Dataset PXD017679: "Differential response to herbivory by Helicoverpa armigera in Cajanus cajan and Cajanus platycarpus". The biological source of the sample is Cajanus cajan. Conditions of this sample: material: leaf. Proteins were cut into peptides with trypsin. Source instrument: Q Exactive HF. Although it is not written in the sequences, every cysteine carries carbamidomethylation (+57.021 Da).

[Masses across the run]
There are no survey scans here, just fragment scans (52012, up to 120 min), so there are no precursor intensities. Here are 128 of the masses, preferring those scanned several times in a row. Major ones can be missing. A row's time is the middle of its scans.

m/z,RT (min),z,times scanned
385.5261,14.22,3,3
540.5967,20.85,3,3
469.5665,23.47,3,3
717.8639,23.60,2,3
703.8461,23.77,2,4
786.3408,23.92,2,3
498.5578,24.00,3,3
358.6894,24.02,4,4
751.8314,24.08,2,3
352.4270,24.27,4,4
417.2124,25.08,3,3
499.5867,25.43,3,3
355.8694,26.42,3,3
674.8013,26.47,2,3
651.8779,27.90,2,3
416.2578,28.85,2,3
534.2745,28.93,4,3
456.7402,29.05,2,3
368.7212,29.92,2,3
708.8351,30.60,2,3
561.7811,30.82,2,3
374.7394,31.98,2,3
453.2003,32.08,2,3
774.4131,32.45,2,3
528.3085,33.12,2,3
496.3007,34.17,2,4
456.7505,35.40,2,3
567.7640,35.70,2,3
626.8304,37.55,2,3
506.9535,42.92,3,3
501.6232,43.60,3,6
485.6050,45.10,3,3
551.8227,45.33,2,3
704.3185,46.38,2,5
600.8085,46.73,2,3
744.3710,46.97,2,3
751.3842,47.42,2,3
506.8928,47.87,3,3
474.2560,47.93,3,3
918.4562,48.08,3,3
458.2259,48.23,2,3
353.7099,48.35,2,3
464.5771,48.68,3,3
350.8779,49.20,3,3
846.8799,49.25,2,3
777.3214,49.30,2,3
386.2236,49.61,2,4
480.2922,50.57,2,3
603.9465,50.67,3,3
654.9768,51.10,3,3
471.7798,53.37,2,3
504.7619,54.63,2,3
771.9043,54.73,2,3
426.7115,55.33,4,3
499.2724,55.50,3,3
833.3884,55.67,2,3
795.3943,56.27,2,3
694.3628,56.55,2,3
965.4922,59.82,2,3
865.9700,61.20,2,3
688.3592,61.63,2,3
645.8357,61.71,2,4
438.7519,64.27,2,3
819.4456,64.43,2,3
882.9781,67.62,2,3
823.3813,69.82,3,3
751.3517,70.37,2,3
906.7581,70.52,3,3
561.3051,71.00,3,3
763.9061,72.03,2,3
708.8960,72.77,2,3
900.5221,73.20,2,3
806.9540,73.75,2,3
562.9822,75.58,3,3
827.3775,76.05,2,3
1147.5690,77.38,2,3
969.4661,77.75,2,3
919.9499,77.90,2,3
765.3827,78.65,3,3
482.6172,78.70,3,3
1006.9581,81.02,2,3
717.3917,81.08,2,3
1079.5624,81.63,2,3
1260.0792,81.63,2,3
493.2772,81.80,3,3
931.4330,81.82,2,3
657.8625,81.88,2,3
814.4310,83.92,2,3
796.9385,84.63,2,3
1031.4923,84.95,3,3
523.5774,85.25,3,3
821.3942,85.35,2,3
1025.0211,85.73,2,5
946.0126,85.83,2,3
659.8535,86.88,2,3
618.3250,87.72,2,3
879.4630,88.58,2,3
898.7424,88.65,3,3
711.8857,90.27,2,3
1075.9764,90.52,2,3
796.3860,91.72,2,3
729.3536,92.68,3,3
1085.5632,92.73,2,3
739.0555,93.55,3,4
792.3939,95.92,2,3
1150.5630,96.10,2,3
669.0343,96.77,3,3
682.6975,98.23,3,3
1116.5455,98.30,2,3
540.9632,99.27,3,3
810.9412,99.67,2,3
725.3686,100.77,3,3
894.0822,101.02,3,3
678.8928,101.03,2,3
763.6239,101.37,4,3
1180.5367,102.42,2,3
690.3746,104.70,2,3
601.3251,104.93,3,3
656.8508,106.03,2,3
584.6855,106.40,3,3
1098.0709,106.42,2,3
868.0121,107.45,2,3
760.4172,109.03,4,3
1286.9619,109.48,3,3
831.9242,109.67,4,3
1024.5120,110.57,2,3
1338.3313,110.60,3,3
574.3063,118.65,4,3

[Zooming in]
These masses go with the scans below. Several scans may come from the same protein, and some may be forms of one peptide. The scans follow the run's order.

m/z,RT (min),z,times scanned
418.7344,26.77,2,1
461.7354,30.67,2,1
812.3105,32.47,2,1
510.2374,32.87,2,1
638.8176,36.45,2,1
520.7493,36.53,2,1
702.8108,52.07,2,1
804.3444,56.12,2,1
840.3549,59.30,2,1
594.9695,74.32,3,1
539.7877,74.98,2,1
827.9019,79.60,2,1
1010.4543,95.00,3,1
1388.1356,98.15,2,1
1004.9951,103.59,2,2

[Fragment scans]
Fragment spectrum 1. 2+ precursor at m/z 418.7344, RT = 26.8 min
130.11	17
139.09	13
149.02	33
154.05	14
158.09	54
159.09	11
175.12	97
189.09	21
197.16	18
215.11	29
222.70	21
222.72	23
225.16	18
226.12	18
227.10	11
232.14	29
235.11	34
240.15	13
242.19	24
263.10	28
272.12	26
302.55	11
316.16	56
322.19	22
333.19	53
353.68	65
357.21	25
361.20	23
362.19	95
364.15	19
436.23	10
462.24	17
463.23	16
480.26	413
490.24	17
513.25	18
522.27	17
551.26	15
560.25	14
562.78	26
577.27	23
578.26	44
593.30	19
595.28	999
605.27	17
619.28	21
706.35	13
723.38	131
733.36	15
Fragment matches: y1 at 175.12; y2 at 232.14; y3 at 333.19; y4 at 480.26; y5 at 595.28; y6 at 723.38; y6^2 at 362.19; b2 at 242.19; b3 at 357.21; y1-NH3 at 158.09; y2-NH3 at 215.11; y3-NH3 at 316.16; y4-H2O at 462.24; y4-NH3 at 463.23; y5-H2O at 577.27; y5-NH3 at 578.26; y6-NH3 at 706.35; y6-NH3^2 at 353.68; b2-NH3 at 225.16; internal-DF-CO at 235.11; internal-DF at 263.10; internal-DFT at 364.15
Best candidate: LKDFTGR, probability 99%
Protein: phosphoglucomutase (alpha-D-glucose-1,6-bisphosphate-dependent) (KK1_007636, A0A151U6T2)

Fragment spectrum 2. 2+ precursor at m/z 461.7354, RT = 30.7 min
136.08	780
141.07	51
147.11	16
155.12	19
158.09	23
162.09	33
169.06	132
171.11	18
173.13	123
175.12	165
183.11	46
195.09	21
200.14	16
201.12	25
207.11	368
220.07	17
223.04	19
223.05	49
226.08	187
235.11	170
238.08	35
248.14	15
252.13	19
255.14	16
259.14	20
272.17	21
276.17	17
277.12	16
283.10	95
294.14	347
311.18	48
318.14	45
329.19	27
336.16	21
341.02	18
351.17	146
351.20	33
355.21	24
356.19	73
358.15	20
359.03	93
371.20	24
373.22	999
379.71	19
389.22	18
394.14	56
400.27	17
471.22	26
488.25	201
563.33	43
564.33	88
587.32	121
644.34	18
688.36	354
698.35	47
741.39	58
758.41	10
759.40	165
Fragment matches: y1 at 175.12; y2 at 276.17; y3 at 373.22; y4 at 488.25; y5 at 587.32; y6 at 688.36; y7 at 759.40; b2 at 235.11; b3 at 336.16; y1-NH3 at 158.09; y2-NH3 at 259.14; y3-H2O at 355.21; y3-NH3 at 356.19; y4-NH3 at 471.22; y7-H2O at 741.39; y7-H2O^2 at 371.20; b3-H2O at 318.14; a2 at 207.11; internal-TV-CO at 173.13; internal-TV-H2O at 183.11; internal-TV at 201.12; immonium Y at 136.08
Best candidate: YATVDPTR, probability 99%
Protein: 1,4-alpha-glucan-branching enzyme 1, chloroplastic/amyloplastic (KK1_030562, A0A151RZ06)

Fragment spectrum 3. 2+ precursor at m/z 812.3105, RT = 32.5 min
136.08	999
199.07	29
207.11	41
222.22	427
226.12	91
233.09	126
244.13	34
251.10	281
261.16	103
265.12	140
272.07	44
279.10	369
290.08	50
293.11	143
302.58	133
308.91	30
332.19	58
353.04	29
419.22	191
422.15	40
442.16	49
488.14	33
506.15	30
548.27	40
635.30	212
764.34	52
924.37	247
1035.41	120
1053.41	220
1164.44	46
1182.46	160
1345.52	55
Fragment matches: y2 at 261.16; y3 at 332.19; y4 at 419.22; y5 at 548.27; y6 at 635.30; y7 at 764.34; y8 at 924.37; y9 at 1053.41; y10 at 1182.46; y11 at 1345.52; b2 at 279.10; b3 at 442.16; y2-NH3 at 244.13; y9-H2O at 1035.41; y10-H2O at 1164.44; a2 at 251.10; internal-YE-CO at 265.12; internal-EC-H2O at 272.07; internal-EC at 290.08; internal-YE at 293.11; internal-YEE at 422.15; internal-ECES at 506.15; immonium Y at 136.08
Best candidate: YDYEECESESANK, probability 99%
Protein: phosphoglucomutase (alpha-D-glucose-1,6-bisphosphate-dependent) (KK1_007636, A0A151U6T2)

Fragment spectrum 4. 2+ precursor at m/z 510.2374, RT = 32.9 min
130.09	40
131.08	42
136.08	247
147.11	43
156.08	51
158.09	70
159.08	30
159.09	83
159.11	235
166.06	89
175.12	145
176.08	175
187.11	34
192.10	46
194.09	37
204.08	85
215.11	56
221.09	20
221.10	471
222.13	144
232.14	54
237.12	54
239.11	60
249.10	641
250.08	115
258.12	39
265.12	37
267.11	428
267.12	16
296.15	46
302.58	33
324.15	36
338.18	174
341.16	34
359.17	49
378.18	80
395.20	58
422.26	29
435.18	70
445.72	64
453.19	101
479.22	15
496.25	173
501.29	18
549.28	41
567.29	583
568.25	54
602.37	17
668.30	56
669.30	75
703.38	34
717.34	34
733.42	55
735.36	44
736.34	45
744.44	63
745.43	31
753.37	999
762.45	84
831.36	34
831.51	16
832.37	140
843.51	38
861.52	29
Fragment matches: y1 at 175.12; y2 at 232.14; y3 at 395.20; y4 at 496.25; y5 at 567.29; y6 at 753.37; y7^2 at 445.72; b2 at 267.11; b3 at 453.19; y1-NH3 at 158.09; y2-NH3 at 215.11; y3-NH3 at 378.18; y4-NH3 at 479.22; y5-H2O at 549.28; y6-H2O at 735.36; y6-NH3 at 736.34; b2-H2O at 249.10; b3-H2O at 435.18; a2 at 239.11; internal-YG at 221.09; internal-TY-CO at 237.12; internal-WA at 258.12; internal-TY at 265.12; internal-HW-CO at 296.15; internal-HW at 324.15; internal-WAT-H2O at 341.16; internal-WAT at 359.17; immonium Y at 136.08; immonium W at 159.09
Best candidate: EHWATYGR, probability 99%
Protein: phosphoglucomutase (alpha-D-glucose-1,6-bisphosphate-dependent) (KK1_007636, A0A151U6T2)

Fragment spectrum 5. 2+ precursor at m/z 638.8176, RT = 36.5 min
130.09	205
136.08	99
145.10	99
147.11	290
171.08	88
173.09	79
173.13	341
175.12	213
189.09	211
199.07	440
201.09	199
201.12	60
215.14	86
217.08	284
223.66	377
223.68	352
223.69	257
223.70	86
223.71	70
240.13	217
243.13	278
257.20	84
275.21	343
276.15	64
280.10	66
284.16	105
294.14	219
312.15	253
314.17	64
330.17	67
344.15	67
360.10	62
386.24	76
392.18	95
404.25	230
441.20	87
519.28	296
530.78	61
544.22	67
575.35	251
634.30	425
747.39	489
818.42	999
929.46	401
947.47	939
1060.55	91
Fragment matches: y1 at 147.11; y2 at 275.21; y3 at 404.25; y4 at 519.28; y5 at 634.30; y6 at 747.39; y7 at 818.42; y8 at 947.47; y9 at 1060.55; y9^2 at 530.78; b2 at 217.08; b3 at 330.17; y1-NH3 at 130.09; y2-H2O at 257.20; y3-H2O at 386.24; y8-H2O at 929.46; b2-H2O at 199.07; b3-H2O at 312.15; b4-H2O at 441.20; a2 at 189.09; internal-EA-CO at 173.09; internal-SI-CO at 173.13; internal-EA at 201.09; internal-SI at 201.12; internal-IE-CO at 215.14; internal-IE at 243.13; internal-IEA at 314.17; internal-IDD at 344.15; internal-DDE at 360.10
Best candidate: ESIEAIDDEKK, probability 99%
Protein: MLP-like protein 43 (KK1_045276, A0A151QU83)

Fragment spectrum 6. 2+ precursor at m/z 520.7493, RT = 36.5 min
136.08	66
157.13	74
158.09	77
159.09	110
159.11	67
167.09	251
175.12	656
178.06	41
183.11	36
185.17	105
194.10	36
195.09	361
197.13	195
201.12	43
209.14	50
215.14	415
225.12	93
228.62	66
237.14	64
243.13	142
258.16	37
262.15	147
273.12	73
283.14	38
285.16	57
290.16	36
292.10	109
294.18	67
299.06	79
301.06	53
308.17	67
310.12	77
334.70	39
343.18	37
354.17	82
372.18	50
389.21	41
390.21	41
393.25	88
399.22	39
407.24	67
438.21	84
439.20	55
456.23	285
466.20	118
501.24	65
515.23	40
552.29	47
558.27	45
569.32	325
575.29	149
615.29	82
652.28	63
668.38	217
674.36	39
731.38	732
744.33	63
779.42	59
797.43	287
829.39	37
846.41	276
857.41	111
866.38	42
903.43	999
Fragment matches: y1 at 175.12; y3 at 389.21; y4 at 575.29; y5 at 674.36; y6 at 731.38; y7 at 846.41; y8 at 903.43; b2 at 195.09; b3 at 310.12; b5 at 466.20; b6 at 652.28; b8 at 866.38; y1-NH3 at 158.09; y2-NH3 at 273.12; y4-NH3 at 558.27; y7-NH3 at 829.39; b3-H2O at 292.10; a2 at 167.09; a5 at 438.21; internal-GVW at 343.18; immonium W at 159.09
Best candidate: HGDGVWVDR, probability 99%
Protein: 1,4-alpha-glucan-branching enzyme 1, chloroplastic/amyloplastic (KK1_030562, A0A151RZ06)

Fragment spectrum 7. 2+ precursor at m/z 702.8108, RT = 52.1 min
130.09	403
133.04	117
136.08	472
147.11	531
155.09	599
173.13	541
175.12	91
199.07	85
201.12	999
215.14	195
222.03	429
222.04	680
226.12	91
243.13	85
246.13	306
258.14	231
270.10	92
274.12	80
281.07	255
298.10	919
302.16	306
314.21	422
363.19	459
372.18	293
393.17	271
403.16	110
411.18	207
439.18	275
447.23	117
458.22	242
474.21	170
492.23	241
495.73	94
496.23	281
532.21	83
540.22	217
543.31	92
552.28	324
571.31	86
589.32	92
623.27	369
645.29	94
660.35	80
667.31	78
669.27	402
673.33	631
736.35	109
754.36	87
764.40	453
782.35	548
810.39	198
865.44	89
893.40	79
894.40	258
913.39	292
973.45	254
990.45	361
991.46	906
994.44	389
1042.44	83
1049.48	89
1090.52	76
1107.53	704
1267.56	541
Fragment matches: y1 at 147.11; y3 at 363.19; y4 at 492.23; y5 at 623.27; y6 at 736.35; y8 at 994.44; y9 at 1107.53; y10 at 1267.56; b2 at 298.10; b3 at 411.18; b4 at 540.22; b5 at 669.27; b6 at 782.35; b7 at 913.39; b8 at 1042.44; y1-NH3 at 130.09; y2-H2O at 258.14; y4-H2O at 474.21; b3-H2O at 393.17; a2 at 270.10; a6 at 754.36; internal-IEE at 372.18; internal-CIE at 403.16; internal-CIEE at 532.21; immonium C(cam) at 133.04
Best candidate: HCIEELMESEK, probability 99%
Protein: UDP-glucosyltransferase At1g05670 family (KK1_028986, A0A151S357)
Probable co-eluting peptide: LRDFGACQTFVHPESQGR (3+), giving y1 at 175.12; y4 at 447.23; b6 at 660.35; y6 at 673.33; y7 at 810.39; b9 at 1049.48

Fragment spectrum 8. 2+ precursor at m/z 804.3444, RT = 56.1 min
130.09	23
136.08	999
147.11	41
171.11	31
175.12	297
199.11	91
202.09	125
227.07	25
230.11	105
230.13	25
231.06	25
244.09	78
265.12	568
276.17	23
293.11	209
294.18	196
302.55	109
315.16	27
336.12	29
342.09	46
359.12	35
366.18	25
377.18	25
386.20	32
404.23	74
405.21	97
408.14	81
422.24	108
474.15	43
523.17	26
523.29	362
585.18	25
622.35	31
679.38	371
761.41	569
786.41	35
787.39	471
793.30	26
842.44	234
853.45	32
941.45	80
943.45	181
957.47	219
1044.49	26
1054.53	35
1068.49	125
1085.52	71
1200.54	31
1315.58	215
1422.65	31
Fragment matches: y1 at 147.11; y2 at 294.18; y3 at 422.24; y4 at 523.29; y5 at 622.35; y6 at 679.38; y7 at 842.44; y8 at 957.47; y9 at 1085.52; y10 at 1200.54; y11 at 1315.58; b2 at 293.11; b3 at 408.14; b4 at 523.17; y1-NH3 at 130.09; y2-H2O at 276.17; y3-H2O at 404.23; y3-NH3 at 405.21; y9-NH3 at 1068.49; a2 at 265.12; internal-TQ at 230.11; internal-DD at 231.06; internal-DQ at 244.09; internal-DYG at 336.12; internal-DDQ at 359.12; internal-TQF at 377.18; internal-GVTQ at 386.20; internal-DDQD at 474.15; immonium Y at 136.08
Best candidate: YEDDQDYGVTQFK, probability 99%
Protein: UDP-glucosyltransferase At1g05670 family (KK1_028986, A0A151S357)

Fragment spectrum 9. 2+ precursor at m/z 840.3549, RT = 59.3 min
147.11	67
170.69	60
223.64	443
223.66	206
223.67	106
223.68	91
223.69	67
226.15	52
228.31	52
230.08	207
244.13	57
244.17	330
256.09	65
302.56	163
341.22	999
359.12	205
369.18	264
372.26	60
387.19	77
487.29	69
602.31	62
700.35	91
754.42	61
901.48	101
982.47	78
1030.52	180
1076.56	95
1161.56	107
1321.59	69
Fragment matches: y1 at 147.11; y2 at 244.17; y3 at 372.26; y4 at 487.29; y5 at 602.31; y7 at 901.48; y8 at 1030.52; y9 at 1161.56; y10 at 1321.59; b2 at 230.08; b3 at 359.12; y2-H2O at 226.15
Best candidate: NDECMEWLDDKPK, probability 99%
Protein: UDP-glucosyltransferase At1g05670 family (KK1_028986, A0A151S357)

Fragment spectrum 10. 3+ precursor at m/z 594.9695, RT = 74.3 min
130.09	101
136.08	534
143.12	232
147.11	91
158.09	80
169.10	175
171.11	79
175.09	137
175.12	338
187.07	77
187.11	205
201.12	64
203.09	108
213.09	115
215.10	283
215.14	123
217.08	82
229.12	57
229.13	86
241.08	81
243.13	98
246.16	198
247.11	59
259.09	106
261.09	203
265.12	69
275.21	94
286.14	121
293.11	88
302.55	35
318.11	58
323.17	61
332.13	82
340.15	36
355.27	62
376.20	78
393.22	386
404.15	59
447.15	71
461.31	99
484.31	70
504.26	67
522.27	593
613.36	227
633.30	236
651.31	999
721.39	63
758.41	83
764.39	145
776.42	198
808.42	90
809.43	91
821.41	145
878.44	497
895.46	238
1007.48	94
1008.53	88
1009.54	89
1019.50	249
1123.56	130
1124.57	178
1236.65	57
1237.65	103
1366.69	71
Fragment matches: y1 at 175.12; y2 at 246.16; y3 at 393.22; y4 at 522.27; y5 at 651.31; y6 at 764.39; y7 at 821.41; y8 at 878.44; y9 at 1007.48; b3 at 355.27; b4 at 484.31; b5 at 613.36; b6 at 776.42; b9 at 1019.50; y1-NH3 at 158.09; y2-NH3 at 229.13; y3-NH3 at 376.20; y4-H2O at 504.26; y5-H2O at 633.30; b6-H2O at 758.41; internal-GL-CO at 143.12; internal-GL at 171.11; internal-EG at 187.07; internal-IE-CO at 215.14; internal-EE-H2O at 241.08; internal-IE at 243.13; internal-EE at 259.09; internal-EY-CO at 265.12; internal-EY at 293.11; immonium Y at 136.08
Best candidate: KLIEEYEGGLEEFAR, probability 99%
Protein: 1,4-alpha-glucan-branching enzyme 1, chloroplastic/amyloplastic (KK1_030562, A0A151RZ06)

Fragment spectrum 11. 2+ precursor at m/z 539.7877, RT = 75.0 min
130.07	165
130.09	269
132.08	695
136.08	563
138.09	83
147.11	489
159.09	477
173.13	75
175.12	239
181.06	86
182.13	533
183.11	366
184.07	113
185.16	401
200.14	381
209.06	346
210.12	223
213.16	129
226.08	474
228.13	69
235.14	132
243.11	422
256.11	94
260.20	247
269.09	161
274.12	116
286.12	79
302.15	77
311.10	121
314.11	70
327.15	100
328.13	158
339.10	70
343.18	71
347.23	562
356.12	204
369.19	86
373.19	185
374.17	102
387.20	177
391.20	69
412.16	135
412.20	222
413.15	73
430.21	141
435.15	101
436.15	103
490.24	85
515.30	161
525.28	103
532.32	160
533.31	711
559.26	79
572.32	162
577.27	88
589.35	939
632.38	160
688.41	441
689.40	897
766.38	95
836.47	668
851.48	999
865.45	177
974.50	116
Fragment matches: y1 at 147.11; y2 at 260.20; y3 at 347.23; y4 at 533.31; y5 at 632.38; y6 at 689.40; y7 at 836.47; b2 at 243.11; y1-NH3 at 130.09; y4-H2O at 515.30; b2-NH3 at 226.08; internal-GVW at 343.18; internal-WSI-H2O at 369.19; internal-VWS at 373.19; internal-WSI at 387.20; internal-GVWS at 430.21; internal-FGVW at 490.24; immonium W at 159.09
Best candidate: NQFGVWSIK, probability 99%
Protein: 1,4-alpha-glucan-branching enzyme 1, chloroplastic/amyloplastic (KK1_030562, A0A151RZ06)

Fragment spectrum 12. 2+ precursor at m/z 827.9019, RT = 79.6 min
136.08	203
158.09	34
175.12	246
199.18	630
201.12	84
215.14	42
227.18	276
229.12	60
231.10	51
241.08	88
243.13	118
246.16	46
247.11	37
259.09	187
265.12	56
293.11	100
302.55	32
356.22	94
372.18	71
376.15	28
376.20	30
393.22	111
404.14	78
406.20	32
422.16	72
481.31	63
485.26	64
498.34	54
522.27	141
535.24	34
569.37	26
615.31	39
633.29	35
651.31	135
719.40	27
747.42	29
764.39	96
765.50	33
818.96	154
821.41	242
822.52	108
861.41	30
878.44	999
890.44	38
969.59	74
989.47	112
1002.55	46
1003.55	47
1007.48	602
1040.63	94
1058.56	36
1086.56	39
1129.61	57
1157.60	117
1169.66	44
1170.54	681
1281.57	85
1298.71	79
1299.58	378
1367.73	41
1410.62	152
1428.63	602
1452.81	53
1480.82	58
Compared with scan 10, the neutral mass is about 128.10 Da lighter. Shared peaks include scan 10's y2, y3, y4, y5, y6, y7, y8 and y9. Shifted by that mass: scan 10's b3 to 227.18 (b2 here), b4 to 356.22 (b3 here), b5 to 485.26 (b4 here).
Fragment matches: y1 at 175.12; y2 at 246.16; y3 at 393.22; y4 at 522.27; y5 at 651.31; y6 at 764.39; y7 at 821.41; y8 at 878.44; y9 at 1007.48; y10 at 1170.54; y11 at 1299.58; y12 at 1428.63; b2 at 227.18; b3 at 356.22; b4 at 485.26; y1-NH3 at 158.09; y3-NH3 at 376.20; y5-H2O at 633.29; y8-NH3 at 861.41; y9-H2O at 989.47; y11-H2O at 1281.57; y12-H2O at 1410.62; a2 at 199.18; internal-IE-CO at 215.14; internal-EE-CO at 231.10; internal-EE-H2O at 241.08; internal-IE at 243.13; internal-EE at 259.09; internal-EY-CO at 265.12; internal-EY at 293.11; internal-IEE at 372.18; internal-EEY-H2O at 404.14; internal-EEY at 422.16; internal-IEEY at 535.24; immonium Y at 136.08
Best candidate: LIEEYEGGLEEFAR, probability 99%
Protein: 1,4-alpha-glucan-branching enzyme 1, chloroplastic/amyloplastic (KK1_030562, A0A151RZ06)
Probable co-eluting peptide: ISREEAFGPVAPLLR (2+), giving b2 at 201.12; y4 at 498.34; y5 at 569.37; b5 at 615.31; y7 at 765.50; y8 at 822.52; b8 at 890.44; y9 at 969.59; y10 at 1040.63; b10 at 1086.56; b11 at 1157.60; y11 at 1169.66; y12 at 1298.71; b13 at 1367.73; b14 at 1480.82

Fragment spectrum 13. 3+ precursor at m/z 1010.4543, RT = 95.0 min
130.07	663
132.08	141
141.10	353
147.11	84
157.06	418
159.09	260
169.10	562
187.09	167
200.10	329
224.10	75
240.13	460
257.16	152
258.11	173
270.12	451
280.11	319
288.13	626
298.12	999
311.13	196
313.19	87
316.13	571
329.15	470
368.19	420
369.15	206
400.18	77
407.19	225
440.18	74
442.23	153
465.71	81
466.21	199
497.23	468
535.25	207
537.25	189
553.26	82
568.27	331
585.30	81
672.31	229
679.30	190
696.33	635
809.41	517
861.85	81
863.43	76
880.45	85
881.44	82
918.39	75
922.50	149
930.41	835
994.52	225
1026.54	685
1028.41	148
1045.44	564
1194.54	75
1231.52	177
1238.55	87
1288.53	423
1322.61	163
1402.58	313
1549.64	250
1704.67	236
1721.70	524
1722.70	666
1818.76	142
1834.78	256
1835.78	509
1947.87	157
Fragment matches: y1 at 147.11; y3 at 407.19; y4 at 535.25; y5 at 672.31; y8 at 930.41; y8^2 at 465.71; y9 at 1045.44; y10 at 1231.52; y11 at 1288.53; y12 at 1402.58; y13 at 1549.64; y15 at 1721.70; y16 at 1834.78; y17 at 1947.87; b2 at 316.13; y9-NH3 at 1028.41; y15-NH3 at 1704.67; b2-H2O at 298.12; b3-H2O at 369.15; b4-H2O at 466.21; b5-H2O at 537.25; a2 at 288.13; internal-AP-CO at 141.10; internal-AP at 169.10; internal-AQ at 200.10; internal-APA at 240.13; internal-QE at 258.11; internal-AQE-H2O at 311.13; internal-AQI at 313.19; internal-AQE at 329.15; internal-PAAQ at 368.19; internal-AAQE at 400.18; internal-EAQI at 442.23; internal-PAAQE at 497.23; internal-PAAQEA at 568.27; immonium W at 159.09; y15 13C at 1722.70; y16 13C at 1835.78
Best candidate: EWAPAAQEAQIIGDFNGWDGSNHQMEK, probability 99%
Protein: 1,4-alpha-glucan-branching enzyme 1, chloroplastic/amyloplastic (KK1_030562, A0A151RZ06)

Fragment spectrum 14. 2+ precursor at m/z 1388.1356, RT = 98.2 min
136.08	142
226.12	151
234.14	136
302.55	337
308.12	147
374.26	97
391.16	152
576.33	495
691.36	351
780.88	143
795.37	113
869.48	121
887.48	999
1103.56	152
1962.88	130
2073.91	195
Fragment matches: y2 at 234.14; y6 at 576.33; y7 at 691.36; y9 at 887.48; y11 at 1103.56; y18 at 1962.88; b3 at 308.12; y19-NH3 at 2073.91; b7-H2O at 795.37; immonium Y at 136.08
Best candidate: YGSYTLQFADDFTYTDPVDGSVVSK, probability 90%
Protein: phosphoglucomutase (alpha-D-glucose-1,6-bisphosphate-dependent) (KK1_007636, A0A151U6T2)

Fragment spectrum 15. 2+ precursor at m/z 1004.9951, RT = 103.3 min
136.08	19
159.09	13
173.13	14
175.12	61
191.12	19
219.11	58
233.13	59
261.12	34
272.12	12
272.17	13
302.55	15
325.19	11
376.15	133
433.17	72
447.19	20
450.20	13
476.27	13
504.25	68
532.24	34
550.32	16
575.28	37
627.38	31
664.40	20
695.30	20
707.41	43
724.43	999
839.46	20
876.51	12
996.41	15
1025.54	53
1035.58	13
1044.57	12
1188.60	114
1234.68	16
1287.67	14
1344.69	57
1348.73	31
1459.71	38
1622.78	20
Fragment matches: y1 at 175.12; y5 at 627.38; y6 at 724.43; y7 at 839.46; y8 at 1025.54; y9 at 1188.60; y10 at 1287.67; y11 at 1344.69; y12 at 1459.71; y13 at 1622.78; b2 at 219.11; y6-NH3 at 707.41; a2 at 191.12; internal-PY-CO at 233.13; internal-PY at 261.12; internal-DGV at 272.12; internal-PYD at 376.15; internal-PYDG at 433.17; internal-APYD at 447.19; internal-PYDGV at 532.24; internal-PPLLE at 550.32; internal-PYDGVY at 695.30; immonium Y at 136.08; immonium W at 159.09
Best candidate: FAAPYDGVYWDPPLLER, probability 99%
Protein: 1,4-alpha-glucan-branching enzyme 1, chloroplastic/amyloplastic (KK1_030562, A0A151RZ06)
Probable co-eluting peptide: AVSSTTINSLASTLSVELSK (2+), giving y4 at 476.27; y8 at 876.51; y12 at 1234.68; y13 at 1348.73

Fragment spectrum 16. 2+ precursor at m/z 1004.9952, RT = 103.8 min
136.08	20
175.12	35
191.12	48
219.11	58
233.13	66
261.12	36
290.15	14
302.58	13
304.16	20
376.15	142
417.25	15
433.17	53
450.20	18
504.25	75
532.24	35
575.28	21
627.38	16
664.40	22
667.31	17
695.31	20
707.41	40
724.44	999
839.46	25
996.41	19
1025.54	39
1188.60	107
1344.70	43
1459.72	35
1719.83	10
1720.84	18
The same precursor as scan 15. The peaks in common include that scan's y1, y5, y6, y7, y8, y9, y11 and y12.
Fragment matches: y1 at 175.12; y2 at 304.16; y3 at 417.25; y5 at 627.38; y6 at 724.44; y7 at 839.46; y8 at 1025.54; y9 at 1188.60; y11 at 1344.70; y12 at 1459.72; y14 at 1719.83; b2 at 219.11; b3 at 290.15; y6-NH3 at 707.41; a2 at 191.12; internal-PY-CO at 233.13; internal-PY at 261.12; internal-PYD at 376.15; internal-PYDG at 433.17; internal-PYDGV at 532.24; internal-PYDGVY at 695.31; immonium Y at 136.08; y14 13C at 1720.84
Best candidate: FAAPYDGVYWDPPLLER, probability 99%
Protein: 1,4-alpha-glucan-branching enzyme 1, chloroplastic/amyloplastic (KK1_030562, A0A151RZ06)

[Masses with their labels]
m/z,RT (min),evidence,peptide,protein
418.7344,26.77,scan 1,LKDFTGR,"phosphoglucomutase (alpha-D-glucose-1,6-bisphosphate-dependent) (A0A151U6T2)"
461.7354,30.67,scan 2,YATVDPTR,"1,4-alpha-glucan-branching enzyme 1, chloroplastic/amyloplastic (A0A151RZ06)"
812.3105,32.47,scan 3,YDYEECESESANK,"phosphoglucomutase (alpha-D-glucose-1,6-bisphosphate-dependent) (A0A151U6T2)"
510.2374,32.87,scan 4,EHWATYGR,"phosphoglucomutase (alpha-D-glucose-1,6-bisphosphate-dependent) (A0A151U6T2)"
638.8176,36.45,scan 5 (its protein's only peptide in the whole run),ESIEAIDDEKK,MLP-like protein 43 (A0A151QU83) (rests on one peptide)
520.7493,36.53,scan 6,HGDGVWVDR,"1,4-alpha-glucan-branching enzyme 1, chloroplastic/amyloplastic (A0A151RZ06)"
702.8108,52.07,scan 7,HCIEELMESEK,UDP-glucosyltransferase At1g05670 family (A0A151S357)
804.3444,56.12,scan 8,YEDDQDYGVTQFK,UDP-glucosyltransferase At1g05670 family (A0A151S357)
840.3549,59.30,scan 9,NDECMEWLDDKPK,UDP-glucosyltransferase At1g05670 family (A0A151S357)
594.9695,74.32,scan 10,KLIEEYEGGLEEFAR,"1,4-alpha-glucan-branching enzyme 1, chloroplastic/amyloplastic (A0A151RZ06)"
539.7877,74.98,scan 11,NQFGVWSIK,"1,4-alpha-glucan-branching enzyme 1, chloroplastic/amyloplastic (A0A151RZ06)"
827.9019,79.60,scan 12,LIEEYEGGLEEFAR,"1,4-alpha-glucan-branching enzyme 1, chloroplastic/amyloplastic (A0A151RZ06)"
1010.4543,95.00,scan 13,EWAPAAQEAQIIGDFNGWDGSNHQMEK,"1,4-alpha-glucan-branching enzyme 1, chloroplastic/amyloplastic (A0A151RZ06)"
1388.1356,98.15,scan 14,YGSYTLQFADDFTYTDPVDGSVVSK,"phosphoglucomutase (alpha-D-glucose-1,6-bisphosphate-dependent) (A0A151U6T2)"
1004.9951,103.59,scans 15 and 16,FAAPYDGVYWDPPLLER,"1,4-alpha-glucan-branching enzyme 1, chloroplastic/amyloplastic (A0A151RZ06)"

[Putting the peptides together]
- Scans 1, 3, 4 and 14: 4 peptides of phosphoglucomutase (alpha-D-glucose-1,6-bisphosphate-dependent) (KK1_007636, A0A151U6T2). These scans cover residues 493-500, 506-518, 536-560 and 622-628 of its 635 residues.
- Scans 2, 6, 10, 11, 12, 13, 15 and 16: 7 peptides of 1,4-alpha-glucan-branching enzyme 1, chloroplastic/amyloplastic (KK1_030562, A0A151RZ06). These scans cover residues 52-66, 84-119, 141-149 and 156-180 of its 801 residues.
- Scans 7, 8 and 9: 3 peptides of UDP-glucosyltransferase At1g05670 family (KK1_028986, A0A151S357). These scans cover residues 71-96 and 232-242 of its 281 residues.